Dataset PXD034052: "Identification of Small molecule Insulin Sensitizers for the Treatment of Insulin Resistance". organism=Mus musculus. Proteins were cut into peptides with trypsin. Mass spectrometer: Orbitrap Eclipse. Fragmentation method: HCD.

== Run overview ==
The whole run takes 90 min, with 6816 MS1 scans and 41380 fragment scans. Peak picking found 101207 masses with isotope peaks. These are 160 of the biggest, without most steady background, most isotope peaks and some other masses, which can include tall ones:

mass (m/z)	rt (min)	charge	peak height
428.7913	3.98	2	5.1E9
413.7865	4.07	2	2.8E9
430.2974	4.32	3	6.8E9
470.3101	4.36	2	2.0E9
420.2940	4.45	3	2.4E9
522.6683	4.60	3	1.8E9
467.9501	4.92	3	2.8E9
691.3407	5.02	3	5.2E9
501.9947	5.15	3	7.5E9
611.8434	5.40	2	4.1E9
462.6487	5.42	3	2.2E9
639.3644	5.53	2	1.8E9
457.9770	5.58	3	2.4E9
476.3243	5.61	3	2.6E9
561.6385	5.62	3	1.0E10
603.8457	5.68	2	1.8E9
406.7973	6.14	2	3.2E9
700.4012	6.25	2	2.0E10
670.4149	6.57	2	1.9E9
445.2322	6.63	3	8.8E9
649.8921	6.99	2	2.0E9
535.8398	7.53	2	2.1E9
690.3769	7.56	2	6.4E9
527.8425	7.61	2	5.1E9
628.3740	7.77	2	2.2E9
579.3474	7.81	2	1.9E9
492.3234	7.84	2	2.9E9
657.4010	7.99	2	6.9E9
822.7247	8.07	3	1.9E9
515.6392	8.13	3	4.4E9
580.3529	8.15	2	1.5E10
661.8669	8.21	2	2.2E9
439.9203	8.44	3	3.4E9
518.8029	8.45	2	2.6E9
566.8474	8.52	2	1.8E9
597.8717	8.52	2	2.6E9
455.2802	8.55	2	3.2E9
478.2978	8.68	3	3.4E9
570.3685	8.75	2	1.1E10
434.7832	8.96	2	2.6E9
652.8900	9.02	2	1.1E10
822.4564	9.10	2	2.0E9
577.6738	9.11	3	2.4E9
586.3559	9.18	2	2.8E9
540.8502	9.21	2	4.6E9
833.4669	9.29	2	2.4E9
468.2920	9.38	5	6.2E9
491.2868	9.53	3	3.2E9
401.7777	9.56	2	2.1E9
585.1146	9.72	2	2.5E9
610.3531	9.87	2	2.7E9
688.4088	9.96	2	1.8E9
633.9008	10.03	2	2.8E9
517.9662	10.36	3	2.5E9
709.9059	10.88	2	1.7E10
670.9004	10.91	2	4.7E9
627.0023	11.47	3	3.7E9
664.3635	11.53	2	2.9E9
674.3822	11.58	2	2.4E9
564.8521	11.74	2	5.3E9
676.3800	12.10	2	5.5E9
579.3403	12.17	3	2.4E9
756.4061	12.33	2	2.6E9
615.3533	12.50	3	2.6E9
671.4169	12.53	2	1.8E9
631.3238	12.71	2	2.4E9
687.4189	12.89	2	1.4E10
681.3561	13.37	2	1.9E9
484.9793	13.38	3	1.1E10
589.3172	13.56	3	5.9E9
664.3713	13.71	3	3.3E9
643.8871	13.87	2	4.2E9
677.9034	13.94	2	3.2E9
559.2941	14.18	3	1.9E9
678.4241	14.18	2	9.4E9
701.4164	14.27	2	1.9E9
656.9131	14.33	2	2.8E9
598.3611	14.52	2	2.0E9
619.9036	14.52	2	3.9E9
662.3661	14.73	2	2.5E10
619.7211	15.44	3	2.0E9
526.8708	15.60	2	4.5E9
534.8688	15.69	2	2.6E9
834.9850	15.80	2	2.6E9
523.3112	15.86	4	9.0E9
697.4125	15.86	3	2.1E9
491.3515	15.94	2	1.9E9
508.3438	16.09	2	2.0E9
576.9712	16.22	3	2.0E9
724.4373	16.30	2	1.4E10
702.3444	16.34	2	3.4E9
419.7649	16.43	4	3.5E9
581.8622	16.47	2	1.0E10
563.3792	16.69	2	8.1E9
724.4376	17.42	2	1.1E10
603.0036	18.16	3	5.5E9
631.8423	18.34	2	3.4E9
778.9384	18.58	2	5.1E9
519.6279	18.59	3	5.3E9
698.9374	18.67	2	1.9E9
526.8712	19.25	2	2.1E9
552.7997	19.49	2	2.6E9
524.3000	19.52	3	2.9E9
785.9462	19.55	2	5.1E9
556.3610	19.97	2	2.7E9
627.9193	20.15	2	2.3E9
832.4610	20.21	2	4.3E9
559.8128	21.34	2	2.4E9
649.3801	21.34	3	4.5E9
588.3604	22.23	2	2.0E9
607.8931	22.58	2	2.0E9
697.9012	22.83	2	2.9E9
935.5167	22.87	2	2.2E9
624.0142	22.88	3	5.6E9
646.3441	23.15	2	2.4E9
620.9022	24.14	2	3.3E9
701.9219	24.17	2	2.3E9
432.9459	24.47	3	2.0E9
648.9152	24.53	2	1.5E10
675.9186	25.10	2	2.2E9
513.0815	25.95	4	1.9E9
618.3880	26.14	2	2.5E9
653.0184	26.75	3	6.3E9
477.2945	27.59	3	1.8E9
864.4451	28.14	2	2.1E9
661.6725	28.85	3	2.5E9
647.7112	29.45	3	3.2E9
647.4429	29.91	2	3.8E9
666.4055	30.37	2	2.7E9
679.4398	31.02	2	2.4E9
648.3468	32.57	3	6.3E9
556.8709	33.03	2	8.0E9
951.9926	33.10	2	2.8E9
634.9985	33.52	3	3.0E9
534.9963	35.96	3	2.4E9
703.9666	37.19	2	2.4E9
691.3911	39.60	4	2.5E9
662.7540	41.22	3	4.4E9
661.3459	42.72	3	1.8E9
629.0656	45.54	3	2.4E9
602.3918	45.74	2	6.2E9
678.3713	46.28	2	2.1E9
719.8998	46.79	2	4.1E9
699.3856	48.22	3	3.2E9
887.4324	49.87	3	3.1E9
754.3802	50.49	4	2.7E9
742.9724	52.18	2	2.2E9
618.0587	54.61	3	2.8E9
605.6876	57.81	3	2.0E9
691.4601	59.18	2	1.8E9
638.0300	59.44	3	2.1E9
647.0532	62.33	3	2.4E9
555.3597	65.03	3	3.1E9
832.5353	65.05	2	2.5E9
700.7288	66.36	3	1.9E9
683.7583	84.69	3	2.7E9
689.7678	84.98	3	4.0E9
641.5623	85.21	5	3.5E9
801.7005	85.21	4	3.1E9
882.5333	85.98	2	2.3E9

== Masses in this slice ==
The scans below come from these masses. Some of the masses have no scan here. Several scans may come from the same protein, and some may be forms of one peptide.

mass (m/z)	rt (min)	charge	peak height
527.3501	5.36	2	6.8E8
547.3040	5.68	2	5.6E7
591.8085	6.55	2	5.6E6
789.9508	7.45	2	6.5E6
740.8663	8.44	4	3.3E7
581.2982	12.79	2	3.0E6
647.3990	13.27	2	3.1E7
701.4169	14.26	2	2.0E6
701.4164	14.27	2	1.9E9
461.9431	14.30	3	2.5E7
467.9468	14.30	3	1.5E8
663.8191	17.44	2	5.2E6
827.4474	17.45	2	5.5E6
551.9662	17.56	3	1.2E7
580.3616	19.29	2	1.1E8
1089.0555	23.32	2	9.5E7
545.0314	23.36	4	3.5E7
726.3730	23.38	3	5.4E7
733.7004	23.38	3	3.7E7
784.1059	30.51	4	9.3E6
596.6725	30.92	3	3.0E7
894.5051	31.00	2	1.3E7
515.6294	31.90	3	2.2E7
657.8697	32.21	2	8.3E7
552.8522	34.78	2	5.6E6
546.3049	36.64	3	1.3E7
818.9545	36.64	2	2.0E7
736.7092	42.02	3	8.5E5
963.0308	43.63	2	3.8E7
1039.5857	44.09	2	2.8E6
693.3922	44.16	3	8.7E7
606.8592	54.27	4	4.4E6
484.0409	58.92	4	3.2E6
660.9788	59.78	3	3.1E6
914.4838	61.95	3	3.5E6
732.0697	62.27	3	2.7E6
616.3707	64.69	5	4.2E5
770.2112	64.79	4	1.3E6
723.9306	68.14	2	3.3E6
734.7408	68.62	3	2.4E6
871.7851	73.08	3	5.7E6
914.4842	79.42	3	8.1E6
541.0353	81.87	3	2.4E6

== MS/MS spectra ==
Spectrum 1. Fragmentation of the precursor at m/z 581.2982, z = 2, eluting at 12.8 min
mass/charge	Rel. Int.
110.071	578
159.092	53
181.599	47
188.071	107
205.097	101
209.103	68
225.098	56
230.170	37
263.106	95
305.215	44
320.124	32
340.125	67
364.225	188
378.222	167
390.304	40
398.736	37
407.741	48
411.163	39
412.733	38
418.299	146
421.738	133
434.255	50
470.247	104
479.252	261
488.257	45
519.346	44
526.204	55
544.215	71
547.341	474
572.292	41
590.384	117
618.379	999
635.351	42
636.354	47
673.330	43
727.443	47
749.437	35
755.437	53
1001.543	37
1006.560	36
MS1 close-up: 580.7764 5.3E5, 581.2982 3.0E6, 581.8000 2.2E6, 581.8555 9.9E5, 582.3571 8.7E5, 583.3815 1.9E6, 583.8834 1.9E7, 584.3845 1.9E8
Peak assignments:
- y1, 205.097
- y2, 320.124
- y4, 544.215
- b1, 418.299
- b2, 547.341
- b3, 618.379
- b4, 755.437
- b4²⁺, 378.222
- b5²⁺, 421.738
- b6²⁺, 479.252
- y4-H2O, 526.204
- b5-H2O²⁺, 412.733
- b6-H2O²⁺, 470.247
- a1, 390.304
- a2, 519.346
- a3, 590.384
- a4, 727.443
- precursor-H2O²⁺, 572.292
- int. AH, 209.103
- int. HS, 225.098
- int. HSD, 340.125
- int. AHSD, 411.163
- immonium H, 110.071
- immonium W, 159.092
- intact tag, 305.215
ID: (+304.21)-LEAHSDW
Reliability: very strong, 98%
Source protein: Protein SEC13 homolog (Sec13, Q9D1M0)

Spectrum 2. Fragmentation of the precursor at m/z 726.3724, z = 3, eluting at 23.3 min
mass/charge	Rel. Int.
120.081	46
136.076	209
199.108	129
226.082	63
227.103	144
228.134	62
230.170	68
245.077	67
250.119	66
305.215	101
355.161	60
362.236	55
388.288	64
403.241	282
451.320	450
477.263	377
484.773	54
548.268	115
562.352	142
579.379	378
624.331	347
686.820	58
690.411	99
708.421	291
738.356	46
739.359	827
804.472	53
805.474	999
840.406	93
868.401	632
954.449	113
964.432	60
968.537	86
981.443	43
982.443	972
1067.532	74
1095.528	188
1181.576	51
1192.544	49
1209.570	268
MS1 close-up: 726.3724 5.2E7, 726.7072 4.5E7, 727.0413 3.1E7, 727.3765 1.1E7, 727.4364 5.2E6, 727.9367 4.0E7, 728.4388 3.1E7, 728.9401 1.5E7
Peak assignments:
- y1, 451.320
- y2, 579.379
- y3, 708.421
- y4, 805.474
- y4²⁺, 403.241
- y5, 968.537
- y5²⁺, 484.773
- b1, 362.236
- b2, 477.263
- b3, 624.331
- b4, 739.359
- b5, 868.401
- b6, 982.443
- b7, 1095.528
- b8, 1209.570
- y2-NH3, 562.352
- y3-H2O, 690.411
- b6-H2O, 964.432
- b8-NH3, 1192.544
- a5, 840.406
- a6, 954.449
- a7, 1067.532
- a8, 1181.576
- int. PE-CO, 199.108
- int. PE, 227.103
- int. NL, 228.134
- int. DE, 245.077
- int. PEQ, 355.161
- immonium F, 120.081
- immonium Y, 136.076
- intact tag, 305.215
ID: (+304.21)-GDFDENLNYPEQK(+304.21)
Reliability: very strong, 99%
Source protein: Vacuolar protein sorting-associated protein 29 (Vps29, Q9QZ88)

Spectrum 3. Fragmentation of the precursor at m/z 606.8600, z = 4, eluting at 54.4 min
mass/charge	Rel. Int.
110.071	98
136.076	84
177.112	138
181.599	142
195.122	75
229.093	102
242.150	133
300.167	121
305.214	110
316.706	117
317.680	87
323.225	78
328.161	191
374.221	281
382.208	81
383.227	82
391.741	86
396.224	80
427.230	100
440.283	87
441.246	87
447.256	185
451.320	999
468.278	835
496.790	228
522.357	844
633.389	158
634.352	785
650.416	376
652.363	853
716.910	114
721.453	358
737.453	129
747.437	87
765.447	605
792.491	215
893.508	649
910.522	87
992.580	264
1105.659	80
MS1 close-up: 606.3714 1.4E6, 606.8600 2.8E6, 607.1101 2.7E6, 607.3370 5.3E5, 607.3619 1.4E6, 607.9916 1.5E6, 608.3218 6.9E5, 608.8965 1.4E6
Peak assignments:
- y1, 451.320
- y2, 522.357
- y3, 650.416
- y4, 721.453
- y5, 792.491
- b1, 468.278
- b3, 652.363
- b4, 765.447
- b5, 893.508
- b6, 992.580
- b7, 1105.659
- y3-NH3, 633.389
- b3-H2O, 634.352
- b4-H2O, 747.437
- a1, 440.283
- a4, 737.453
- int. GGN, 229.093
- int. LQ, 242.150
- int. GGNV, 328.161
- immonium Y, 136.076
- intact tag, 305.214
ID: (+304.21)-YPSLQVIGGNVVTAAQAK(+304.21)
Reliability: very strong, 99%
Source protein: Inosine-5'-monophosphate dehydrogenase 2 (Impdh2, P24547)

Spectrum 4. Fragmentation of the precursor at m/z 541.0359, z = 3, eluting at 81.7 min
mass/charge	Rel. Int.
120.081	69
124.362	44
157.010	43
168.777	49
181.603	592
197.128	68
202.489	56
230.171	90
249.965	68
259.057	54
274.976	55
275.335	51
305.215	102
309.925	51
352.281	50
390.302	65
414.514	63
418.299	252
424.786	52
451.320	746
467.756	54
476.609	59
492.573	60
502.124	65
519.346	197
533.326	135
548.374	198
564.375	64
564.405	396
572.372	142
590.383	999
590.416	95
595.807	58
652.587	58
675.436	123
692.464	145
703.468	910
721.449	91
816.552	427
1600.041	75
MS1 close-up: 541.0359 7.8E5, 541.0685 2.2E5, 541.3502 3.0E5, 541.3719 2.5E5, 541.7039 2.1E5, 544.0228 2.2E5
Peak assignments:
- y1, 451.320
- y2, 564.405
- y3, 692.464
- b1, 418.299
- b2, 519.346
- b3, 590.383
- b4, 703.468
- b5, 816.552
- y3-NH3, 675.436
- b3-H2O, 572.372
- a1, 390.302
- intact tag, 305.215
ID: (+304.21)-LTAILLQIK(+304.21)
Reliability: very strong, 99%
Source protein: Protein lin-9 homolog (Lin9, Q8C735)

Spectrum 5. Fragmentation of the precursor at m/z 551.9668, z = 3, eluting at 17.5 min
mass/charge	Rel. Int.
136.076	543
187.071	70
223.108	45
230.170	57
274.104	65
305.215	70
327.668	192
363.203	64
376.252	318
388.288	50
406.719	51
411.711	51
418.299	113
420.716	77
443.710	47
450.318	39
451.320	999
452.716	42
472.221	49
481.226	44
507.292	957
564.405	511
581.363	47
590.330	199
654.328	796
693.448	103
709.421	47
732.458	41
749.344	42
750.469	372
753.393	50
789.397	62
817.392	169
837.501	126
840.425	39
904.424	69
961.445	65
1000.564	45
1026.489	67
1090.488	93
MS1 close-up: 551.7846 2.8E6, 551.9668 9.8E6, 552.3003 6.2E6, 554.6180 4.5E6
Peak assignments:
- y1, 451.320
- y2, 564.405
- y3, 693.448
- y4, 750.469
- y5, 837.501
- y6, 1000.564
- b1, 376.252
- b2, 507.292
- b3, 654.328
- b4, 817.392
- b5, 904.424
- b6, 961.445
- b7, 1090.488
- y4-H2O, 732.458
- b3-CH4SO, 590.330
- b4-CH4SO, 753.393
- b5-CH4SO, 840.425
- b7-CH4SO, 1026.489
- a4, 789.397
- int. GE, 187.071
- int. SGE, 274.104
- immonium Y, 136.076
- intact tag, 305.215
ID: (+304.21)-AMM(+15.99)YSGELK(+304.21)
Reliability: very strong, 99%
Source protein: Inosine-5'-monophosphate dehydrogenase 2 (Impdh2, P24547)

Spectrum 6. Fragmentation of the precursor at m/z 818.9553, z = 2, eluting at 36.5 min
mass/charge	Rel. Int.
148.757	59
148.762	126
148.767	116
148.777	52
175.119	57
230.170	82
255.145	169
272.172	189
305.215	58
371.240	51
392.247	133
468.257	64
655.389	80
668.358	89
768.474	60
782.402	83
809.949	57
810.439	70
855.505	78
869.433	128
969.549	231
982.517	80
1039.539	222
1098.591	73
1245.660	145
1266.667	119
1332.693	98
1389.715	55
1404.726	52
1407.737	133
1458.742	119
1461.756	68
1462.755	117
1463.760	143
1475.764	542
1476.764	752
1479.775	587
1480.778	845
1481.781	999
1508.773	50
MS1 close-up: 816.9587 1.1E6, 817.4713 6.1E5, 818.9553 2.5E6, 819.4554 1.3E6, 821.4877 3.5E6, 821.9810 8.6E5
Peak assignments:
- y1, 175.119
- y2, 272.172
- y3, 371.240
- y6, 655.389
- y7, 768.474
- y8, 855.505
- y9, 969.549
- y10, 1098.591
- y11, 1245.660
- b1, 392.247
- b3, 668.358
- b4, 782.402
- b5, 869.433
- b6, 982.517
- b7, 1039.539
- b9, 1266.667
- y2-NH3, 255.145
- y4-NH3, 468.257
- precursor-H2O²⁺, 809.949
- precursor-NH3²⁺, 810.439
- intact tag, 305.215
ID: (+304.21)-SFENSLGINVPR
Reliability: very strong, 99%
Source protein: UTP--glucose-1-phosphate uridylyltransferase (Ugp2, Q91ZJ5)

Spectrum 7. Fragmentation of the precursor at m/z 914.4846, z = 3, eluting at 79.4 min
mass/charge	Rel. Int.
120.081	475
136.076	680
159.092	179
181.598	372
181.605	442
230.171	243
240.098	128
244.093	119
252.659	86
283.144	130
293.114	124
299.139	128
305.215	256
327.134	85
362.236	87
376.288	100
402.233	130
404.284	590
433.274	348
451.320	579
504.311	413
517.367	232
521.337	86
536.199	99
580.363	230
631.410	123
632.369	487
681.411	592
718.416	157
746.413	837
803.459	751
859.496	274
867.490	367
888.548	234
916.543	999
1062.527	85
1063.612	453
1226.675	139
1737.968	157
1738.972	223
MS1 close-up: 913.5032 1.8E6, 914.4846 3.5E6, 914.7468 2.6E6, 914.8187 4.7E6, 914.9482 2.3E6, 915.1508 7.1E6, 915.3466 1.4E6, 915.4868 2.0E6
Peak assignments:
- y1, 451.320
- y2, 580.363
- y3, 681.411
- y4, 867.490
- b1, 404.284
- b2, 517.367
- b3, 631.410
- b5, 803.459
- b6, 916.543
- b7, 1063.612
- b8, 1226.675
- a1, 376.288
- a6, 888.548
- int. QD, 244.093
- int. YE, 293.114
- int. YY-CO, 299.139
- int. YY, 327.134
- int. YEQD, 536.199
- immonium F, 120.081
- immonium Y, 136.076
- immonium W, 159.092
- intact tag, 305.215
ID: (+304.21)-VINDGLFYYEQDLWTEK(+304.21)
Reliability: very strong, 99%
Source protein: La-related protein 1 (Larp1, Q6ZQ58)

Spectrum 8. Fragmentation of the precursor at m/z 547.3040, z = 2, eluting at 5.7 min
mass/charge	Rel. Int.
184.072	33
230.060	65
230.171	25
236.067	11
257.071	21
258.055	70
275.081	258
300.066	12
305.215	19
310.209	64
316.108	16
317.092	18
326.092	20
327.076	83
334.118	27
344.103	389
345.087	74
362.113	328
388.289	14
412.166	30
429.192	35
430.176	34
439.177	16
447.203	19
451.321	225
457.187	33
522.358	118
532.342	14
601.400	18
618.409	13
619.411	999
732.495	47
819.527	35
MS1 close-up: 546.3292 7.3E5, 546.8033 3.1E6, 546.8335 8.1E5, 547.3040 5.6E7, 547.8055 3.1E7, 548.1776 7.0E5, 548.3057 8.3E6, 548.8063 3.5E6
Peak assignments:
- y1, 451.321
- y2, 522.358
- y3, 619.411
- y4, 732.495
- y5, 819.527
- b2, 275.081
- b3, 362.113
- y3-H2O, 601.400
- b2-H2O, 257.071
- b2-NH3, 258.055
- b3-H2O, 344.103
- b3-NH3, 345.087
- b4-H2O, 457.187
- a3, 334.118
- intact tag, 305.215
ID: C(+57.02)NSLPAK(+304.21)
Reliability: very strong, 99%
Source protein: Vacuolar protein sorting-associated protein 29 (Vps29, Q9QZ88)

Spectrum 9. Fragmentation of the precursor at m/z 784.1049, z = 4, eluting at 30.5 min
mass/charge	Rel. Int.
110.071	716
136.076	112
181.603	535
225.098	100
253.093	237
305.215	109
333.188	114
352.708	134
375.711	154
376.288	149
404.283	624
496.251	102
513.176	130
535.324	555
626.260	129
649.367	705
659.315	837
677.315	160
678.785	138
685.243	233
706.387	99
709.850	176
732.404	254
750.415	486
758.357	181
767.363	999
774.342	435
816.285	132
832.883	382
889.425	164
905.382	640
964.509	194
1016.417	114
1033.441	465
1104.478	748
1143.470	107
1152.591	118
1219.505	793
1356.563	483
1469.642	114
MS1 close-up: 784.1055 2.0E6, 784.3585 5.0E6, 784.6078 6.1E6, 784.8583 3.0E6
Peak assignments:
- y3, 333.188
- y4, 496.251
- y5, 659.315
- y6, 774.342
- y7, 905.382
- y8, 1033.441
- y9, 1104.478
- y10, 1219.505
- y11, 1356.563
- y11²⁺, 678.785
- y12, 1469.642
- b1, 404.283
- b2, 535.324
- b3, 649.367
- b4, 750.415
- b6, 964.509
- b8, 1152.591
- b10²⁺, 709.850
- b11²⁺, 767.363
- b12²⁺, 832.883
- b13²⁺, 889.425
- b15³⁺, 677.315
- y8-NH3, 1016.417
- b4-H2O, 732.404
- b11-H2O²⁺, 758.357
- a1, 376.288
- int. SH, 225.098
- int. HD, 253.093
- int. HEDM, 513.176
- immonium H, 110.071
- immonium Y, 136.076
- intact tag, 305.215
ID: (+304.21)-VMNTVDTSHEDMIHDAQMDYYGTR
Reliability: very strong, 99%
Source protein: Protein SEC13 homolog (Sec13, Q9D1M0)

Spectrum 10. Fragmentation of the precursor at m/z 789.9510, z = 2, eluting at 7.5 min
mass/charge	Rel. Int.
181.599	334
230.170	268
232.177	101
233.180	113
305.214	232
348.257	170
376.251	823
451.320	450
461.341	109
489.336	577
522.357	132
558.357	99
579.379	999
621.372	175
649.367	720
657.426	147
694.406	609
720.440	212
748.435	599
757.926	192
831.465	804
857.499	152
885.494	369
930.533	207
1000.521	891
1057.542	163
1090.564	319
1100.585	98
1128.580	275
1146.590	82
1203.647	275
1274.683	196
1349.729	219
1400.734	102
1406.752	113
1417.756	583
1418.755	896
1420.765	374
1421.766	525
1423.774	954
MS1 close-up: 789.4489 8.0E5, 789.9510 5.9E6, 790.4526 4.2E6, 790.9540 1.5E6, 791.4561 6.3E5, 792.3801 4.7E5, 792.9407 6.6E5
Peak assignments:
- y1, 451.320
- y2, 522.357
- y3, 579.379
- y4, 694.406
- y5, 831.465
- y6, 930.533
- y7, 1090.564
- y8, 1203.647
- b1, 376.251
- b2, 489.336
- b3, 649.367
- b4, 748.435
- b5, 885.494
- b6, 1000.521
- b7, 1057.542
- b8, 1128.580
- a1, 348.257
- a2, 461.341
- a3, 621.372
- a4, 720.440
- a5, 857.499
- a8, 1100.585
- intact tag, 305.214
ID: (+304.21)-AIC(+57.02)VHDGAK(+304.21)
Reliability: very strong, 99%
Source protein: Aspartate--tRNA ligase, mitochondrial (Dars2, Q8BIP0)

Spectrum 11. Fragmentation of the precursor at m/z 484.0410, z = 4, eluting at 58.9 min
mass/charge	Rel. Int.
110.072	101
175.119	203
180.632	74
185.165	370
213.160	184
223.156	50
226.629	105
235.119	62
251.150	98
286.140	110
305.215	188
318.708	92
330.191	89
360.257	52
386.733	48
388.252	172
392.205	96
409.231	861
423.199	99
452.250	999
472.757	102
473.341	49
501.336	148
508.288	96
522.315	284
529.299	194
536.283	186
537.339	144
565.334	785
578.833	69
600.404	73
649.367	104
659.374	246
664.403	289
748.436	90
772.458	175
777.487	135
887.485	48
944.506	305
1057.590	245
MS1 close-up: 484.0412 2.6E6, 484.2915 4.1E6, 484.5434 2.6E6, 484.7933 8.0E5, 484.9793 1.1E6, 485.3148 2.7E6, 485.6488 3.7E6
Peak assignments:
- y1, 175.119
- y3, 409.231
- y4, 522.315
- y5, 659.374
- y5²⁺, 330.191
- y6, 772.458
- y6²⁺, 386.733
- y7, 887.485
- y8, 944.506
- y8²⁺, 472.757
- y9, 1057.590
- y9²⁺, 529.299
- y10²⁺, 578.833
- b1, 452.250
- b2, 565.334
- b3, 664.403
- b4, 777.487
- y3-NH3, 392.205
- b2-CH4SO, 501.336
- b3-CH4SO, 600.404
- a2, 537.339
- int. LV-CO, 185.165
- int. LV, 213.160
- int. LH-CO, 223.156
- int. PH, 235.119
- int. LH, 251.150
- int. LGD, 286.140
- int. GDLH, 423.199
- immonium H, 110.072
- intact tag, 305.215
ID: (+304.21)-M(+15.99)LVLVLGDLHIPHR
Reliability: very strong, 99%
Source protein: Vacuolar protein sorting-associated protein 29 (Vps29, Q9QZ88)

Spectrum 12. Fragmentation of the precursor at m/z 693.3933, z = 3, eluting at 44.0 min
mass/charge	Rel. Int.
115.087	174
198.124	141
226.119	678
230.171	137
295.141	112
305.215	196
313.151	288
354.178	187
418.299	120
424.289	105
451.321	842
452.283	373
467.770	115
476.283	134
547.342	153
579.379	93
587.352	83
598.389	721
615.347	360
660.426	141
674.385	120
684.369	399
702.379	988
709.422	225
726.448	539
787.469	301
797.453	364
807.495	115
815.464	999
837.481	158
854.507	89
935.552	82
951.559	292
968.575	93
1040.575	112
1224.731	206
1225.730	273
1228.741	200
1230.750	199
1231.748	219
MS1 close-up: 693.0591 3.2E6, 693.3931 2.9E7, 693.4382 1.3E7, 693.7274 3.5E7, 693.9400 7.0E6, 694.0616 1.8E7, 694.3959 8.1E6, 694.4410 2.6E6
Peak assignments:
- y1, 451.321
- y2, 598.389
- y3, 726.448
- y4, 854.507
- y5, 951.559
- y5²⁺, 476.283
- b1, 452.283
- b2, 615.347
- b3, 702.379
- b4, 815.464
- b6, 1040.575
- y3-NH3, 709.422
- y4-NH3, 837.481
- y5-NH3²⁺, 467.770
- b3-H2O, 684.369
- b4-H2O, 797.453
- a1, 424.289
- a2, 587.352
- a3, 674.385
- a4, 787.469
- int. PQ-CO, 198.124
- int. PQ, 226.119
- int. PQS-H2O, 295.141
- int. PQS, 313.151
- int. PQQ, 354.178
- intact tag, 305.215
ID: (+304.21)-FYSLPQSPQQFK(+304.21)
Reliability: very strong, 99%
Source protein: Aspartate--tRNA ligase, mitochondrial (Dars2, Q8BIP0)

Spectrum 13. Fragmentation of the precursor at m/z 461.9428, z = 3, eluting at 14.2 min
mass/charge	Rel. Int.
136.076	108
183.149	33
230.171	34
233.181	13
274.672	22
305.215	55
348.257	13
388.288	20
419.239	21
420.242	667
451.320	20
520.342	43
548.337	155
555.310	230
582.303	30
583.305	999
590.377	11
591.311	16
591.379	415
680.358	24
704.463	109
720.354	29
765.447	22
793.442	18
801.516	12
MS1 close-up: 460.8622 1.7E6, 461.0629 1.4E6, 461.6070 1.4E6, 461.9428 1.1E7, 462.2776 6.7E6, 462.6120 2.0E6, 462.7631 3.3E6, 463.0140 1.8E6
Peak assignments:
- y1, 451.320
- y2, 520.342
- y3, 591.379
- y4, 704.463
- y5, 801.516
- b1, 420.242
- b2, 583.305
- b3, 680.358
- b4, 793.442
- a2, 555.310
- a4, 765.447
- immonium Y, 136.076
- intact tag, 305.215
ID: (+304.21)-DYPLAS(-18.01)K(+304.21)
Reliability: strong, 90%
Source protein: Inosine-5'-monophosphate dehydrogenase 2 (Impdh2, P24547) (or a close relative)

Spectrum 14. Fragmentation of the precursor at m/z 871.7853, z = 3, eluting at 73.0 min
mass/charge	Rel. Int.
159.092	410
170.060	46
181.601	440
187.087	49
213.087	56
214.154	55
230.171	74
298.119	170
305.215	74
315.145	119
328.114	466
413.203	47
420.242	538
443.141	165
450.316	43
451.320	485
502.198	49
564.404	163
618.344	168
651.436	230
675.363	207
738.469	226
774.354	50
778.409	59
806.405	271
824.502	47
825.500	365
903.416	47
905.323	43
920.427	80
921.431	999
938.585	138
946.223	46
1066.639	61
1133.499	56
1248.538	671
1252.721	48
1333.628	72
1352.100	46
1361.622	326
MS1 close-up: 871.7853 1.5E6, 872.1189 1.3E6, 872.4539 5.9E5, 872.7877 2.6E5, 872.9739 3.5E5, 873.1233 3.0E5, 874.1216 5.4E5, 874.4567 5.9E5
Peak assignments:
- y1, 451.320
- y2, 564.404
- y3, 651.436
- y4, 738.469
- y5, 825.500
- y6, 938.585
- y7, 1066.639
- y8, 1252.721
- b1, 420.242
- b3, 618.344
- b4, 675.363
- b5, 806.405
- b6, 921.431
- b9, 1248.538
- b10, 1361.622
- b6-H2O, 903.416
- a5, 778.409
- a10, 1333.628
- int. DP, 213.087
- int. WQ, 315.145
- int. DPD, 328.114
- int. DPDD, 443.141
- int. PTGMD, 502.198
- immonium W, 159.092
- intact tag, 305.215
ID: (+304.21)-DPTGMDPDDIWQLSSSLK(+304.21)
Reliability: very strong, 99%
Source protein: Signal peptidase complex subunit 2 (Spcs2, Q9CYN2)

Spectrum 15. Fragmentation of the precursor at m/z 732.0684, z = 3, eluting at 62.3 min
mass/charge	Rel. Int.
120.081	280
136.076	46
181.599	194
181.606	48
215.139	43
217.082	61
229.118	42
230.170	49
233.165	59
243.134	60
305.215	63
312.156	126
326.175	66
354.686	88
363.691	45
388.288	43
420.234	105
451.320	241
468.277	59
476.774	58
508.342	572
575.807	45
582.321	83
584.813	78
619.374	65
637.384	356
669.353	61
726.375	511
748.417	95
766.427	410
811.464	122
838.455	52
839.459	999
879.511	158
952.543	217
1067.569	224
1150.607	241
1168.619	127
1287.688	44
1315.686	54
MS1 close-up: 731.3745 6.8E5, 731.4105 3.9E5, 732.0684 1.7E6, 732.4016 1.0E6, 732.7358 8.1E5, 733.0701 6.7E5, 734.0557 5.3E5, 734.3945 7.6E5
Peak assignments:
- y1, 451.320
- y2, 508.342
- y3, 637.384
- y4, 766.427
- y5, 879.511
- b1, 468.277
- b2, 582.321
- b3, 669.353
- b4, 726.375
- b5, 839.459
- b6, 952.543
- b7, 1067.569
- b8, 1168.619
- b9, 1315.686
- y3-H2O, 619.374
- y4-H2O, 748.417
- b8-H2O, 1150.607
- a5, 811.464
- a9, 1287.688
- int. IE-CO, 215.139
- int. DT, 217.082
- int. LD, 229.118
- int. IE, 243.134
- immonium F, 120.081
- immonium Y, 136.076
- intact tag, 305.215
ID: (+304.21)-YNSGLLDTFIEEGK(+304.21)
Reliability: very strong, 99%
Source protein: UTP--glucose-1-phosphate uridylyltransferase (Ugp2, Q91ZJ5)

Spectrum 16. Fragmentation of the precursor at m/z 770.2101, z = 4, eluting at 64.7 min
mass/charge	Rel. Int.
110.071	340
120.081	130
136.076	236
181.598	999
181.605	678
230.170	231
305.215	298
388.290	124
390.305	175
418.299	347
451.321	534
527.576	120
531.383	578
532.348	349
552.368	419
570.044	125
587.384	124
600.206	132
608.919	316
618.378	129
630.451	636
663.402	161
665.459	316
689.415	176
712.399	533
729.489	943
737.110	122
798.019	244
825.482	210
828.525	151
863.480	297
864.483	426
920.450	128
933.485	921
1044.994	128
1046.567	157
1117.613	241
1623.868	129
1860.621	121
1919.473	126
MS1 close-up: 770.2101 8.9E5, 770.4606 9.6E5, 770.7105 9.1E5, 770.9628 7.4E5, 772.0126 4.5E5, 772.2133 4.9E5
Peak assignments:
- y1, 451.321
- y2, 552.368
- y3, 712.399
- y4, 825.482
- b1, 418.299
- b2, 531.383
- b3, 630.451
- b6²⁺, 608.919
- b7²⁺, 665.459
- b8²⁺, 729.489
- b9²⁺, 798.019
- b9³⁺, 532.348
- b10³⁺, 570.044
- a1, 390.305
- int. PGK(+304.21), 587.384
- int. PGK(+304.21)IQ, 828.525
- immonium H, 110.071
- intact tag, 305.215
ID: (+304.21)-LLVPGK(+304.21)IQHILC(+57.02)TGNLC(+57.02)TK(+304.21)
Reliability: very strong, 99%
Source protein: Vacuolar protein sorting-associated protein 29 (Vps29, Q9QZ88)

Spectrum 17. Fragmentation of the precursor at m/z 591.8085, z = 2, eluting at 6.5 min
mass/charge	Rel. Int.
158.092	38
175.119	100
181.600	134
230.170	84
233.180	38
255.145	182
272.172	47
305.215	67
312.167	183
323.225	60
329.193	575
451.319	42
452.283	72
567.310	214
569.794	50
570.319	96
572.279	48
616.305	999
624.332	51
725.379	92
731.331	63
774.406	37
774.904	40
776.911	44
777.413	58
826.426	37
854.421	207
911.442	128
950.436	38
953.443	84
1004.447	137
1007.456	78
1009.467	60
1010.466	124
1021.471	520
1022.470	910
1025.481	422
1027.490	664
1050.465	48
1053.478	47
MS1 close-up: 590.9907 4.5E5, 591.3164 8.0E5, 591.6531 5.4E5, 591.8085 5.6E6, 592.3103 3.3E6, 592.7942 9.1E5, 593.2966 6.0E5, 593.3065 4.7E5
Peak assignments:
- y1, 175.119
- y2, 272.172
- y3, 329.193
- y6, 616.305
- y7, 731.331
- b1, 452.283
- b2, 567.310
- b3, 624.332
- b4, 725.379
- b5, 854.421
- b6, 911.442
- y1-NH3, 158.092
- y2-NH3, 255.145
- y3-NH3, 312.167
- a5, 826.426
- intact tag, 305.215
ID: (+304.21)-FDGTEGPR
Reliability: very strong, 99%
Source protein: La-related protein 1 (Larp1, Q6ZQ58)

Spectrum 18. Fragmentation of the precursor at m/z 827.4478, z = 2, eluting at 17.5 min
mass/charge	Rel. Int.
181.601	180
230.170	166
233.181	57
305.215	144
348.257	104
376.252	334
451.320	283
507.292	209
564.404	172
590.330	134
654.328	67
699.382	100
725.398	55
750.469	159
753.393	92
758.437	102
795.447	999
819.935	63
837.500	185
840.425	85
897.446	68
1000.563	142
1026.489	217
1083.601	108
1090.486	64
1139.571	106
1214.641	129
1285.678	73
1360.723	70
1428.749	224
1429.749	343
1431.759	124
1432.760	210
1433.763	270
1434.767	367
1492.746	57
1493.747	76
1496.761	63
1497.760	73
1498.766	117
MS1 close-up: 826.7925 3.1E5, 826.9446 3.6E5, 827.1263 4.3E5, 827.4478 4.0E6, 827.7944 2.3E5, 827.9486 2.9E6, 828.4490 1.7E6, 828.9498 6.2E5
Same neutral mass as scan 5, at another charge and at about the same time. Shared peaks include that scan's b2, b3, b7, y1, y2, y4, y5 and y6.
Peak assignments:
- y1, 451.320
- y2, 564.404
- y4, 750.469
- y5, 837.500
- y6, 1000.563
- b1, 376.252
- b2, 507.292
- b3, 654.328
- b7, 1090.486
- y7-CH4SO, 1083.601
- y8-CH4SO, 1214.641
- b3-CH4SO, 590.330
- b4-CH4SO, 753.393
- b5-CH4SO, 840.425
- b6-CH4SO, 897.446
- b7-CH4SO, 1026.489
- b8-CH4SO, 1139.571
- a1, 348.257
- precursor-CH4SO²⁺, 795.447
- intact tag, 305.215
ID: (+304.21)-AMM(+15.99)YSGELK(+304.21)
Reliability: very strong, 98%
Source protein: Inosine-5'-monophosphate dehydrogenase 2 (Impdh2, P24547)

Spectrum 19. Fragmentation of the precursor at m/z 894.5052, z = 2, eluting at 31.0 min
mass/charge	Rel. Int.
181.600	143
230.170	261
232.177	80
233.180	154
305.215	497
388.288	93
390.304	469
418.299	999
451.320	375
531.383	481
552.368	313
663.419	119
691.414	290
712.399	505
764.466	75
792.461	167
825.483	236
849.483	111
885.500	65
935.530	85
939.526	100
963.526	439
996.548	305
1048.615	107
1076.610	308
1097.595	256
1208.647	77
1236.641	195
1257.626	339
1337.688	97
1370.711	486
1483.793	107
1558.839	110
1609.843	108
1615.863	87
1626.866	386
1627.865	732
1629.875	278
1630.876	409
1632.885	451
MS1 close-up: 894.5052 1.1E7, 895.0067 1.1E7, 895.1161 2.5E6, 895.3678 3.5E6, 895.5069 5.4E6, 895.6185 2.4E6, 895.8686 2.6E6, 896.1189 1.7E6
Relative to scan 16, the neutral mass is about 1289.82 Da lighter. Recurring here: scan 16's b1, b2, y1, y2, y3 and y4.
Peak assignments:
- y1, 451.320
- y2, 552.368
- y3, 712.399
- y4, 825.483
- y5, 939.526
- y6, 996.548
- y7, 1097.595
- y8, 1257.626
- y9, 1370.711
- b1, 418.299
- b2, 531.383
- b3, 691.414
- b4, 792.461
- b5, 849.483
- b6, 963.526
- b7, 1076.610
- b8, 1236.641
- b9, 1337.688
- a1, 390.304
- a3, 663.419
- a4, 764.466
- a6, 935.530
- a7, 1048.615
- a8, 1208.647
- precursor-H2O²⁺, 885.500
- intact tag, 305.215
ID: (+304.21)-ILC(+57.02)TGNLC(+57.02)TK(+304.21)
Reliability: very strong, 99%
Source protein: Vacuolar protein sorting-associated protein 29 (Vps29, Q9QZ88)

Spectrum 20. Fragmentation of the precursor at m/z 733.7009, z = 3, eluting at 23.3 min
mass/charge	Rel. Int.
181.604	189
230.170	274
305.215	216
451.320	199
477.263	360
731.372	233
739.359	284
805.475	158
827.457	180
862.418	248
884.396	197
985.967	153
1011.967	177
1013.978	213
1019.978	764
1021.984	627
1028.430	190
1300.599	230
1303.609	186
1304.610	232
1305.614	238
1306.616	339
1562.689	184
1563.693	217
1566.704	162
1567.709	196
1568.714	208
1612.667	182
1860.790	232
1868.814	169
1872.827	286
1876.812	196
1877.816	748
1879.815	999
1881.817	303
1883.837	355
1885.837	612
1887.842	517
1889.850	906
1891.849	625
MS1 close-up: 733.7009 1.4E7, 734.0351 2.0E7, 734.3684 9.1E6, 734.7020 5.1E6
Peak assignments:
- y1, 451.320
- y4, 827.457
- b2, 477.263
- b4, 739.359
- intact tag, 305.215
ID: (+304.21)-GDFDENLNYPEQK(+304.21) with a sodium ion in place of a proton (+21.982 Da) (unlocalised)
Reliability: weak, 40%
Alternatives: none of these, weak, 60%
Source protein: Vacuolar protein sorting-associated protein 29 (Vps29, Q9QZ88), if the peptide is right

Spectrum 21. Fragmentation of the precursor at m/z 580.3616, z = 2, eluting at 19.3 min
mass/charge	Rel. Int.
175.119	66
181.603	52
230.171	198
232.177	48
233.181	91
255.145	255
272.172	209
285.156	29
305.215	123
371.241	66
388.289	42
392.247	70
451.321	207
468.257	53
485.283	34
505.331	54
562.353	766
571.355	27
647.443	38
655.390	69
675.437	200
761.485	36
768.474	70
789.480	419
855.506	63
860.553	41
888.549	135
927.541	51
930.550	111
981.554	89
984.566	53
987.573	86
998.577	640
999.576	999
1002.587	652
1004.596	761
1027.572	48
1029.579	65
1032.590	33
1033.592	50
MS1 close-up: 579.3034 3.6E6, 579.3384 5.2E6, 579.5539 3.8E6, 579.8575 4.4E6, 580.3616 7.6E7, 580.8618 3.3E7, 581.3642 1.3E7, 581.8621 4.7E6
Against scan 6, this peptide measures about 477.19 Da lighter. The peaks in common include that scan's b1, y1, y2, y3, y6 and y7. Shifted by that mass: that scan's b6 to 505.331 (b2 here), b7 to 562.353 (b3 here), b9 to 789.480 (b5 here).
Peak assignments:
- y1, 175.119
- y2, 272.172
- y3, 371.241
- y4, 485.283
- y6, 655.390
- y7, 768.474
- b1, 392.247
- b2, 505.331
- b3, 562.353
- b4, 675.437
- b5, 789.480
- b6, 888.549
- y2-NH3, 255.145
- y4-NH3, 468.257
- a4, 647.443
- a5, 761.485
- a6, 860.553
- precursor-H2O²⁺, 571.355
- int. GIN, 285.156
- intact tag, 305.215
ID: (+304.21)-SLGINVPR
Reliability: very strong, 99%
Source protein: UTP--glucose-1-phosphate uridylyltransferase (Ugp2, Q91ZJ5)

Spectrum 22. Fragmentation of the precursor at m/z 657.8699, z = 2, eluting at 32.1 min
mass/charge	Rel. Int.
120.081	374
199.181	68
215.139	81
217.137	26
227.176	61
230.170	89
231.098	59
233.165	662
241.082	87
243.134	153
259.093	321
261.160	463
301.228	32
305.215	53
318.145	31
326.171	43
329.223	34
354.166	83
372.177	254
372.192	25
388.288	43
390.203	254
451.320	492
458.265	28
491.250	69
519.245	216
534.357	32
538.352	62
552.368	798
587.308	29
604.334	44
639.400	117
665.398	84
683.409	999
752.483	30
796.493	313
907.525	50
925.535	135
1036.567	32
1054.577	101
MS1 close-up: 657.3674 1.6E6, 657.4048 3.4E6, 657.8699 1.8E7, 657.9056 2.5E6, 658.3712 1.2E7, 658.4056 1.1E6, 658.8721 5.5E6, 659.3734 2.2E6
Peak assignments:
- y1, 451.320
- y2, 552.368
- y3, 683.409
- y4, 796.493
- y5, 925.535
- y6, 1054.577
- b2, 261.160
- b3, 390.203
- b4, 519.245
- y2-H2O, 534.357
- y3-H2O, 665.398
- y5-H2O, 907.525
- y6-H2O, 1036.567
- b3-H2O, 372.192
- a2, 233.165
- a4, 491.250
- int. LE-CO, 215.139
- int. EE-CO, 231.098
- int. EE-H2O, 241.082
- int. LE, 243.134
- int. EE, 259.093
- int. LEE-H2O, 354.166
- int. LEE, 372.177
- immonium F, 120.081
- intact tag, 305.215
ID: FLEEIMTK(+304.21)
Reliability: very strong, 99%
Source protein: Inosine-5'-monophosphate dehydrogenase 2 (Impdh2, P24547)

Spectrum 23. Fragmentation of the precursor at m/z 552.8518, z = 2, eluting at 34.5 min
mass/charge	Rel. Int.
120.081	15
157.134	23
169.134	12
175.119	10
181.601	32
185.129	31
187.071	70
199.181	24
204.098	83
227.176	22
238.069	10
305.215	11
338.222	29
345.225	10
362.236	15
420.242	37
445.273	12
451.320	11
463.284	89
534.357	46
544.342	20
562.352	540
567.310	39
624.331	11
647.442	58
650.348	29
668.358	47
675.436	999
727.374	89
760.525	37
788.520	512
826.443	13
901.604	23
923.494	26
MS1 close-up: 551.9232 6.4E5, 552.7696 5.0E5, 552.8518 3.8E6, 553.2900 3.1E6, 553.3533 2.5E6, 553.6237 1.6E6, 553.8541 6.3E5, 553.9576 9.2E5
Peak assignments:
- y2, 204.098
- b1, 362.236
- b2, 463.284
- b3, 562.352
- b4, 675.436
- b5, 788.520
- b6, 901.604
- y2-NH3, 187.071
- b2-H2O, 445.273
- a3, 534.357
- a4, 647.442
- a5, 760.525
- precursor-NH3²⁺, 544.342
- int. IA-CO, 157.134
- int. IA, 185.129
- int. II-CO, 199.181
- int. II, 227.176
- intact tag, 305.215
ID: (+304.21)-GTVIIIAN
Reliability: very strong, 99%
Source protein: UTP--glucose-1-phosphate uridylyltransferase (Ugp2, Q91ZJ5)

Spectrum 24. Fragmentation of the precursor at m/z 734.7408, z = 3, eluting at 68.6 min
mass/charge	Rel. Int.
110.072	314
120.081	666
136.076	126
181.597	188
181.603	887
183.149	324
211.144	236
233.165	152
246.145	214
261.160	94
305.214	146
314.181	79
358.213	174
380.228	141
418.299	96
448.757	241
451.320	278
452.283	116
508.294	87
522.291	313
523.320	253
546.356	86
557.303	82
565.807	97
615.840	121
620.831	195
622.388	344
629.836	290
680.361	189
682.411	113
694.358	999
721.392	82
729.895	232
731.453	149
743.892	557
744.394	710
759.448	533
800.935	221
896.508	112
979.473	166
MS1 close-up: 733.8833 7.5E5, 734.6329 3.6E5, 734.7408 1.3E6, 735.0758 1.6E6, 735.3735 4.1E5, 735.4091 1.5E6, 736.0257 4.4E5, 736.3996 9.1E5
Peak assignments:
- y2, 246.145
- b1, 452.283
- b2, 523.320
- b3, 622.388
- b4, 759.448
- b4²⁺, 380.228
- b5, 896.508
- b5²⁺, 448.757
- b6²⁺, 522.291
- b7²⁺, 565.807
- b8²⁺, 629.836
- b9²⁺, 694.358
- b10²⁺, 743.892
- b8-H2O²⁺, 620.831
- a4, 731.453
- int. LP-CO, 183.149
- int. LP, 211.144
- int. IF-CO, 233.165
- int. IF, 261.160
- int. PIF, 358.213
- immonium H, 110.072
- immonium F, 120.081
- intact tag, 305.214
- b10²⁺ iso1, 744.394
ID: (+304.21)-FAVHHFSQEVLPIFLN
Reliability: very strong, 99%
Source protein: Aspartate--tRNA ligase, mitochondrial (Dars2, Q8BIP0)

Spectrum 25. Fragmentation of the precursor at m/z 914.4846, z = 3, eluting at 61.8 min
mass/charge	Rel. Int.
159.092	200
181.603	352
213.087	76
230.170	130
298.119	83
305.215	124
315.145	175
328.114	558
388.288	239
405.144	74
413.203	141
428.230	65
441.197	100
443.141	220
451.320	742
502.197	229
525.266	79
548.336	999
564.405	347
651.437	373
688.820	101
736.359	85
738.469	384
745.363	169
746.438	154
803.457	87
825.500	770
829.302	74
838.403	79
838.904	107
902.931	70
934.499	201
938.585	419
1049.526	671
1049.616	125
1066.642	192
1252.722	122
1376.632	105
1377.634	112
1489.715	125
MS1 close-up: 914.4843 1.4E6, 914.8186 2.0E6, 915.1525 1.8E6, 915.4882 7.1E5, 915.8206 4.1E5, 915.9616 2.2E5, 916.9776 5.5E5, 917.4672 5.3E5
Compared with scan 14, the neutral mass is about 128.10 Da heavier. The peaks in common include scan 14's y1, y2, y3, y4, y5, y6, y7 and y8. Shifted by that mass: scan 14's b1 to 548.336 (b2 here), b3 to 746.438 (b4 here), b4 to 803.457 (b5 here), b5 to 934.499 (b6 here), b6 to 1049.526 (b7 here).
Peak assignments:
- y1, 451.320
- y2, 564.405
- y3, 651.437
- y4, 738.469
- y5, 825.500
- y6, 938.585
- y7, 1066.642
- y8, 1252.722
- b2, 548.336
- b4, 746.438
- b5, 803.457
- b6, 934.499
- b7, 1049.526
- b7²⁺, 525.266
- b10, 1376.632
- b10²⁺, 688.820
- b11, 1489.715
- b11²⁺, 745.363
- b12²⁺, 838.403
- y7-NH3, 1049.616
- b11-H2O²⁺, 736.359
- int. DP, 213.087
- int. WQ, 315.145
- int. DPD, 328.114
- int. TGMD, 405.144
- int. IWQ, 428.230
- int. PDDI, 441.197
- int. DPDD, 443.141
- int. PTGMD, 502.197
- immonium W, 159.092
- intact tag, 305.215
- b12²⁺ iso1, 838.904
- b10 iso1, 1377.634
ID: K(+304.21)DPTGMDPDDIWQLSSSLK(+304.21)
Reliability: very strong, 98%
Source protein: Signal peptidase complex subunit 2 (Spcs2, Q9CYN2)

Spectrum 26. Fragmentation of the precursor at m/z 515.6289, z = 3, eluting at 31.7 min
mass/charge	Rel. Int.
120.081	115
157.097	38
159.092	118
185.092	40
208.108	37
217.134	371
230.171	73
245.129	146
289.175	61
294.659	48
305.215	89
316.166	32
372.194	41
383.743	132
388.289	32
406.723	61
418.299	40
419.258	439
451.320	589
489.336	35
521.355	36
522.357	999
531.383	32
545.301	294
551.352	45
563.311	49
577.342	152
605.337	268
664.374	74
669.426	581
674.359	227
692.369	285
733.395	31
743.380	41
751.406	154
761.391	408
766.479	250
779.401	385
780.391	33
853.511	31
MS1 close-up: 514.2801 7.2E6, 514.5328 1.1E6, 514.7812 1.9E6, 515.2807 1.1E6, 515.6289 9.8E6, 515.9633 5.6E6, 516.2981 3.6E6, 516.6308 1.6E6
Peak assignments:
- y1, 451.320
- y2, 522.357
- y3, 669.426
- y4, 766.479
- y4²⁺, 383.743
- y5, 853.511
- b1, 419.258
- b2, 605.337
- b3, 692.369
- b4, 779.401
- b3-H2O, 674.359
- b4-H2O, 761.391
- a2, 577.342
- a3, 664.374
- a4, 751.406
- int. SP-CO, 157.097
- int. SP, 185.092
- int. PF-CO, 217.134
- int. PF, 245.129
- int. PFA, 316.166
- immonium F, 120.081
- immonium W, 159.092
- intact tag, 305.215
ID: (+304.21)-NWSSPFAK(+304.21)
Reliability: very strong, 99%
Source protein: Aspartate--tRNA ligase, mitochondrial (Dars2, Q8BIP0)

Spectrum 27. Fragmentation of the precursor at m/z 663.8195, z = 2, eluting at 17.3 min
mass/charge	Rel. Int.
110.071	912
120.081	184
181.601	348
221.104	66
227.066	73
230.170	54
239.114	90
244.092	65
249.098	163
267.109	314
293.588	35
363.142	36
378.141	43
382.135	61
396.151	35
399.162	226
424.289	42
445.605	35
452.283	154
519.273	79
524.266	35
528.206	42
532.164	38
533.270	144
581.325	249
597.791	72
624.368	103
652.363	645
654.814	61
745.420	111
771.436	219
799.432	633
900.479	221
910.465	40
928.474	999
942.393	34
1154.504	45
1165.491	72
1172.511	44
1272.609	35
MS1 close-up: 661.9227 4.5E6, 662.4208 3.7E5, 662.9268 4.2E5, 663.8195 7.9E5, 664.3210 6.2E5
Peak assignments:
- y3, 399.162
- y4, 528.206
- b1, 452.283
- b2, 581.325
- b3, 652.363
- b4, 799.432
- b5, 928.474
- b6²⁺, 533.270
- b7²⁺, 597.791
- y2-H2O, 244.092
- y3-NH3, 382.135
- b5-H2O, 910.465
- b6-H2O²⁺, 524.266
- a1, 424.289
- a3, 624.368
- a4, 771.436
- a5, 900.479
- precursor-H2O²⁺, 654.814
- int. EH-CO, 239.114
- int. EH-H2O, 249.098
- int. EH, 267.109
- int. EHE-H2O, 378.141
- int. EHE, 396.151
- immonium H, 110.071
- immonium F, 120.081
ID: (+304.21)-FEAFEHEN
Reliability: very strong, 99%
Source protein: Vacuolar protein sorting-associated protein 29 (Vps29, Q9QZ88)

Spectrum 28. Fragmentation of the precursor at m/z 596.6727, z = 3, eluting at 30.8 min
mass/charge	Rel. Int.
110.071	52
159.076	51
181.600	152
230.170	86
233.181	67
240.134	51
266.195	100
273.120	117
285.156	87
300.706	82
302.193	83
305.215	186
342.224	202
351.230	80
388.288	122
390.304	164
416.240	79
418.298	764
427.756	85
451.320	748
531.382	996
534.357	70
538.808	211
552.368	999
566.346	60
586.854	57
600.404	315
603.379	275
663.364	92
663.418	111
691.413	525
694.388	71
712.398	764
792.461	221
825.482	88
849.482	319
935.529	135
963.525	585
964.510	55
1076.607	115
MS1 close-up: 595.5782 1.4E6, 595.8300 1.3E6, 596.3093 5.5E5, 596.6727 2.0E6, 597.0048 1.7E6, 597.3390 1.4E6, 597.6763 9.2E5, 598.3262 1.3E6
The same neutral mass as scan 19, in a different charge state and at about the same time. Recurring here: scan 19's b4, b5, b6, b7, y1, y2, y3 and y4.
Peak assignments:
- y1, 451.320
- y2, 552.368
- y3, 712.398
- y4, 825.482
- b1, 418.298
- b2, 531.382
- b3, 691.413
- b4, 792.461
- b5, 849.482
- b6, 963.525
- b7, 1076.607
- y2-H2O, 534.357
- y3-H2O, 694.388
- a1, 390.304
- a3, 663.418
- a6, 935.529
- int. TG, 159.076
- int. TGN, 273.120
- int. GNL, 285.156
- intact tag, 305.215
ID: (+304.21)-ILC(+57.02)TGNLC(+57.02)TK(+304.21)
Reliability: very strong, 99%
Source protein: Vacuolar protein sorting-associated protein 29 (Vps29, Q9QZ88)

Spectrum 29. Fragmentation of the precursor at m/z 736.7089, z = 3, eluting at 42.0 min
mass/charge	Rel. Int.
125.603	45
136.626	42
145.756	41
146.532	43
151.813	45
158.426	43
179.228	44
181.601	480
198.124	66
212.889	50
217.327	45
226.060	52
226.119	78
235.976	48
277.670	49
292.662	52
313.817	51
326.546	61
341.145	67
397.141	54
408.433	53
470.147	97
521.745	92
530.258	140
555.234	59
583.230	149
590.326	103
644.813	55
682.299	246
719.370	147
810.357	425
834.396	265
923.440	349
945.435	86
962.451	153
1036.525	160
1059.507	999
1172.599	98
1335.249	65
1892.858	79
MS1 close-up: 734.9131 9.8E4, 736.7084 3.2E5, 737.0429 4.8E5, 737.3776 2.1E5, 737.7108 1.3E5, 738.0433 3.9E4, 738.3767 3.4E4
Peak assignments:
- y6, 590.326
- y7, 719.370
- y8, 834.396
- y9, 962.451
- y10, 1059.507
- y10²⁺, 530.258
- y11, 1172.599
- b4, 470.147
- b5, 583.230
- b6, 682.299
- b7, 810.357
- b8, 923.440
- b9, 1036.525
- y9-NH3, 945.435
- y10-NH3²⁺, 521.745
- a5, 555.234
- int. PQ-CO, 198.124
- int. PQ, 226.119
- int. PQD, 341.145
ID: DC(+57.02)HGLVQILIPQDESAASVR
Reliability: very strong, 99%
Source protein: Aspartate--tRNA ligase, mitochondrial (Dars2, Q8BIP0)

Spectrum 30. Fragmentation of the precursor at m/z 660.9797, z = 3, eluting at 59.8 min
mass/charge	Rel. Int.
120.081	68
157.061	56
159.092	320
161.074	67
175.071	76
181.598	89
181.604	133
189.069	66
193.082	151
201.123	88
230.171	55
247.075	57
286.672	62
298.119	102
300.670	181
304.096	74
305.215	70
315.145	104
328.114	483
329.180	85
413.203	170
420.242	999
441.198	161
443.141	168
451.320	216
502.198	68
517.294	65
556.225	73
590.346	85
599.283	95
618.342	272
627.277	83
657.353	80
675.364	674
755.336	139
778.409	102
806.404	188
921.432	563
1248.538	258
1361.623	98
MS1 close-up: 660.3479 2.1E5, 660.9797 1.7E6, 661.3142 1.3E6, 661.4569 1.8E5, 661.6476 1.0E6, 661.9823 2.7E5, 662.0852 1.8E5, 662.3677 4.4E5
Compared with scan 14, the neutral mass is about 632.42 Da lighter. The peaks in common include scan 14's b1, b3, b4, b5, b6, b9 and b10. Shifted by that mass: that scan's y5 to 193.082 (y2 here).
Peak assignments:
- y2, 193.082
- b1, 420.242
- b2, 517.294
- b3, 618.342
- b4, 675.364
- b5, 806.404
- b6, 921.432
- b9, 1248.538
- b10, 1361.623
- y2-H2O, 175.071
- b4-H2O, 657.353
- a3, 590.346
- a5, 778.409
- int. GM-CO, 161.074
- int. GM, 189.069
- int. LS, 201.123
- int. MD, 247.075
- int. GMD, 304.096
- int. WQ, 315.145
- int. DPD, 328.114
- int. QLS, 329.180
- int. PDDI, 441.198
- int. DPDD, 443.141
- int. PTGMD, 502.198
- int. PDDIW, 627.277
- int. PDDIWQ, 755.336
- immonium W, 159.092
- intact tag, 305.215
ID: (+304.21)-DPTGMDPDDIWQLSS
Reliability: very strong, 99%
Source protein: Signal peptidase complex subunit 2 (Spcs2, Q9CYN2)

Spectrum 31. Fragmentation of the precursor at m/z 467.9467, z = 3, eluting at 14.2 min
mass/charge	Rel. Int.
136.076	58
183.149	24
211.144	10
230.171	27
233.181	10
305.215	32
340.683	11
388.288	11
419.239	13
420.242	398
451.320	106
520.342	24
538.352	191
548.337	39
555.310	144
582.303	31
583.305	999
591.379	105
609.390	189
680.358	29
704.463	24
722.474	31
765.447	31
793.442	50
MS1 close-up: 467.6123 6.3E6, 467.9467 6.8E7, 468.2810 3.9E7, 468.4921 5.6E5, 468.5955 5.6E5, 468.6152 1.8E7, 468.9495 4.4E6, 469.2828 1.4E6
Relative to scan 13, this peptide measures about 18.01 Da heavier. The peaks in common include that scan's b1, b2, b3, b4 and y1. Moved by the same mass: that scan's y2 to 538.352, y3 to 609.390, y4 to 722.474.
Peak assignments:
- y1, 451.320
- y2, 538.352
- y3, 609.390
- y4, 722.474
- b1, 420.242
- b2, 583.305
- b3, 680.358
- b4, 793.442
- y2-H2O, 520.342
- y3-H2O, 591.379
- y4-H2O, 704.463
- a2, 555.310
- a4, 765.447
- int. PL-CO, 183.149
- int. PL, 211.144
- immonium Y, 136.076
- intact tag, 305.215
ID: (+304.21)-DYPLASK(+304.21)
Reliability: very strong, 99%
Source protein: Inosine-5'-monophosphate dehydrogenase 2 (Impdh2, P24547) (or a close relative)

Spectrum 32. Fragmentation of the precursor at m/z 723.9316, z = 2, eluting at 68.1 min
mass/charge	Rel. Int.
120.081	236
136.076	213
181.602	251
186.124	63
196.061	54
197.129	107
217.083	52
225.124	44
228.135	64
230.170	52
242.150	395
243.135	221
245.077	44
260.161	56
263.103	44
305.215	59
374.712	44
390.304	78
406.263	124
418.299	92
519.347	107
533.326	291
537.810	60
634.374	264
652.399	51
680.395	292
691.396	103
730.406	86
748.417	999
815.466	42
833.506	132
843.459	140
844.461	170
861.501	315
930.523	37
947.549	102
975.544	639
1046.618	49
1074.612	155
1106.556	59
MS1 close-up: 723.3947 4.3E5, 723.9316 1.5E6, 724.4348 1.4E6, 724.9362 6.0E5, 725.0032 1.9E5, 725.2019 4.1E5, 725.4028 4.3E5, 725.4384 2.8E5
Peak assignments:
- y2, 260.161
- b1, 406.263
- b2, 519.347
- b3, 634.374
- b4, 691.396
- b5, 748.417
- b6, 861.501
- b7, 975.544
- b8, 1074.612
- y2-H2O, 242.150
- y2-NH3, 243.135
- b5-H2O, 730.406
- a6, 833.506
- a7, 947.549
- a8, 1046.618
- int. LN, 228.135
- intact tag, 305.215
ID: (+304.21)-TLDGGLNVIQL
Reliability: very strong, 99%
Source protein: UTP--glucose-1-phosphate uridylyltransferase (Ugp2, Q91ZJ5)

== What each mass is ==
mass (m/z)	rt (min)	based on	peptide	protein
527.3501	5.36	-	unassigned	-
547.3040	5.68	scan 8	C(+57.02)NSLPAK(+304.21)	Vps29
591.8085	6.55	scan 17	(+304.21)-FDGTEGPR	Larp1
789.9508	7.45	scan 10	(+304.21)-AIC(+57.02)VHDGAK(+304.21)	Dars2
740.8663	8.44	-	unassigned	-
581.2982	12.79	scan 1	(+304.21)-LEAHSDW	Sec13
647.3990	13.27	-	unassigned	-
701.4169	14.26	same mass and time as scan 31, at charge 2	(+304.21)-DYPLASK(+304.21)	Impdh2 (or a close relative)
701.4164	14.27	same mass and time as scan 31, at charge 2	(+304.21)-DYPLASK(+304.21)	Impdh2 (or a close relative)
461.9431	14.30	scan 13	(+304.21)-DYPLAS(-18.01)K(+304.21)	Impdh2 (or a close relative)
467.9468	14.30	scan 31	(+304.21)-DYPLASK(+304.21)	Impdh2 (or a close relative)
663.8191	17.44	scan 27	(+304.21)-FEAFEHEN	Vps29
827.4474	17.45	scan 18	(+304.21)-AMM(+15.99)YSGELK(+304.21)	Impdh2
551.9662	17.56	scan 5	(+304.21)-AMM(+15.99)YSGELK(+304.21)	Impdh2
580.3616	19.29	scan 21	(+304.21)-SLGINVPR	Ugp2
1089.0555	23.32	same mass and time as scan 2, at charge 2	(+304.21)-GDFDENLNYPEQK(+304.21)	Vps29
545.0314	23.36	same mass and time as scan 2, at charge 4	(+304.21)-GDFDENLNYPEQK(+304.21)	Vps29
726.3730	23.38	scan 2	(+304.21)-GDFDENLNYPEQK(+304.21)	Vps29
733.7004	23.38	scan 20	(+304.21)-GDFDENLNYPEQK(+304.21) with a sodium ion in place of a proton (+21.982 Da); the site is not settled (only a guess)	Vps29, if the peptide is right
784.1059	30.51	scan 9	(+304.21)-VMNTVDTSHEDMIHDAQMDYYGTR	Sec13
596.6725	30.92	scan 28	(+304.21)-ILC(+57.02)TGNLC(+57.02)TK(+304.21)	Vps29
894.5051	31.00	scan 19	(+304.21)-ILC(+57.02)TGNLC(+57.02)TK(+304.21)	Vps29
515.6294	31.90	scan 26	(+304.21)-NWSSPFAK(+304.21)	Dars2
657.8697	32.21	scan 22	FLEEIMTK(+304.21)	Impdh2
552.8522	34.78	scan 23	(+304.21)-GTVIIIAN	Ugp2
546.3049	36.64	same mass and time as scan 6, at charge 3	(+304.21)-SFENSLGINVPR	Ugp2
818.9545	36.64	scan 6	(+304.21)-SFENSLGINVPR	Ugp2
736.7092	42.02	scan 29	DC(+57.02)HGLVQILIPQDESAASVR	Dars2
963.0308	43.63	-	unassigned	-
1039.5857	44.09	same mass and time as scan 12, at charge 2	(+304.21)-FYSLPQSPQQFK(+304.21)	Dars2
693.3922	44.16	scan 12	(+304.21)-FYSLPQSPQQFK(+304.21)	Dars2
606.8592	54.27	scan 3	(+304.21)-YPSLQVIGGNVVTAAQAK(+304.21)	Impdh2
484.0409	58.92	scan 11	(+304.21)-M(+15.99)LVLVLGDLHIPHR	Vps29
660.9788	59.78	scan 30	(+304.21)-DPTGMDPDDIWQLSS	Spcs2
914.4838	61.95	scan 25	K(+304.21)DPTGMDPDDIWQLSSSLK(+304.21)	Spcs2
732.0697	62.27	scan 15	(+304.21)-YNSGLLDTFIEEGK(+304.21)	Ugp2
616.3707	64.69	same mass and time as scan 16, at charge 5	(+304.21)-LLVPGK(+304.21)IQHILC(+57.02)TGNLC(+57.02)TK(+304.21)	Vps29
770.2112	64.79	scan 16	(+304.21)-LLVPGK(+304.21)IQHILC(+57.02)TGNLC(+57.02)TK(+304.21)	Vps29
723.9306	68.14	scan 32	(+304.21)-TLDGGLNVIQL	Ugp2
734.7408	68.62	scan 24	(+304.21)-FAVHHFSQEVLPIFLN	Dars2
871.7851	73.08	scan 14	(+304.21)-DPTGMDPDDIWQLSSSLK(+304.21)	Spcs2
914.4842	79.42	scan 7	(+304.21)-VINDGLFYYEQDLWTEK(+304.21)	Larp1
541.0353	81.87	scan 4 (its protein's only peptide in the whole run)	(+304.21)-LTAILLQIK(+304.21)	Lin9 (rests on one peptide)

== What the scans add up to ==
- Scans 1 and 9: 2 peptides of Protein SEC13 homolog (Sec13, Q9D1M0). These scans cover residues 4-27 and 208-214 of its 322 residues.
- Scans 2, 8, 11, 16, 19, 27 and 28: 6 peptides of Vacuolar protein sorting-associated protein 29 (Vps29, Q9QZ88). These scans cover residues 1-21, 25-43, 61-73 and 119-126 of its 182 residues. Scan 20 may belong here too.
- Scans 3, 5, 13, 18, 22 and 31: 4 peptides of Inosine-5'-monophosphate dehydrogenase 2 (Impdh2, P24547). These scans cover residues 174-181, 232-238, 294-311 and 481-489 of its 514 residues. 1 of the peptides could also come from a close relative.
- Scans 6, 15, 21, 23 and 32: 5 peptides of UTP--glucose-1-phosphate uridylyltransferase (Ugp2, Q91ZJ5). These scans cover residues 231-244, 358-368, 378-389 and 474-481 of its 508 residues.
- Scans 7 and 17: 2 peptides of La-related protein 1 (Larp1, Q6ZQ58). These scans cover residues 343-350 and 655-671 of its 1072 residues.
- Scans 10, 12, 24, 26 and 29: 5 peptides of Aspartate--tRNA ligase, mitochondrial (Dars2, Q8BIP0). These scans cover residues 84-103, 235-246, 368-376, 389-404 and 408-415 of its 653 residues.
- Scans 14, 25 and 30: 3 peptides of Signal peptidase complex subunit 2 (Spcs2, Q9CYN2). These scans cover residues 146-164 of its 226 residues.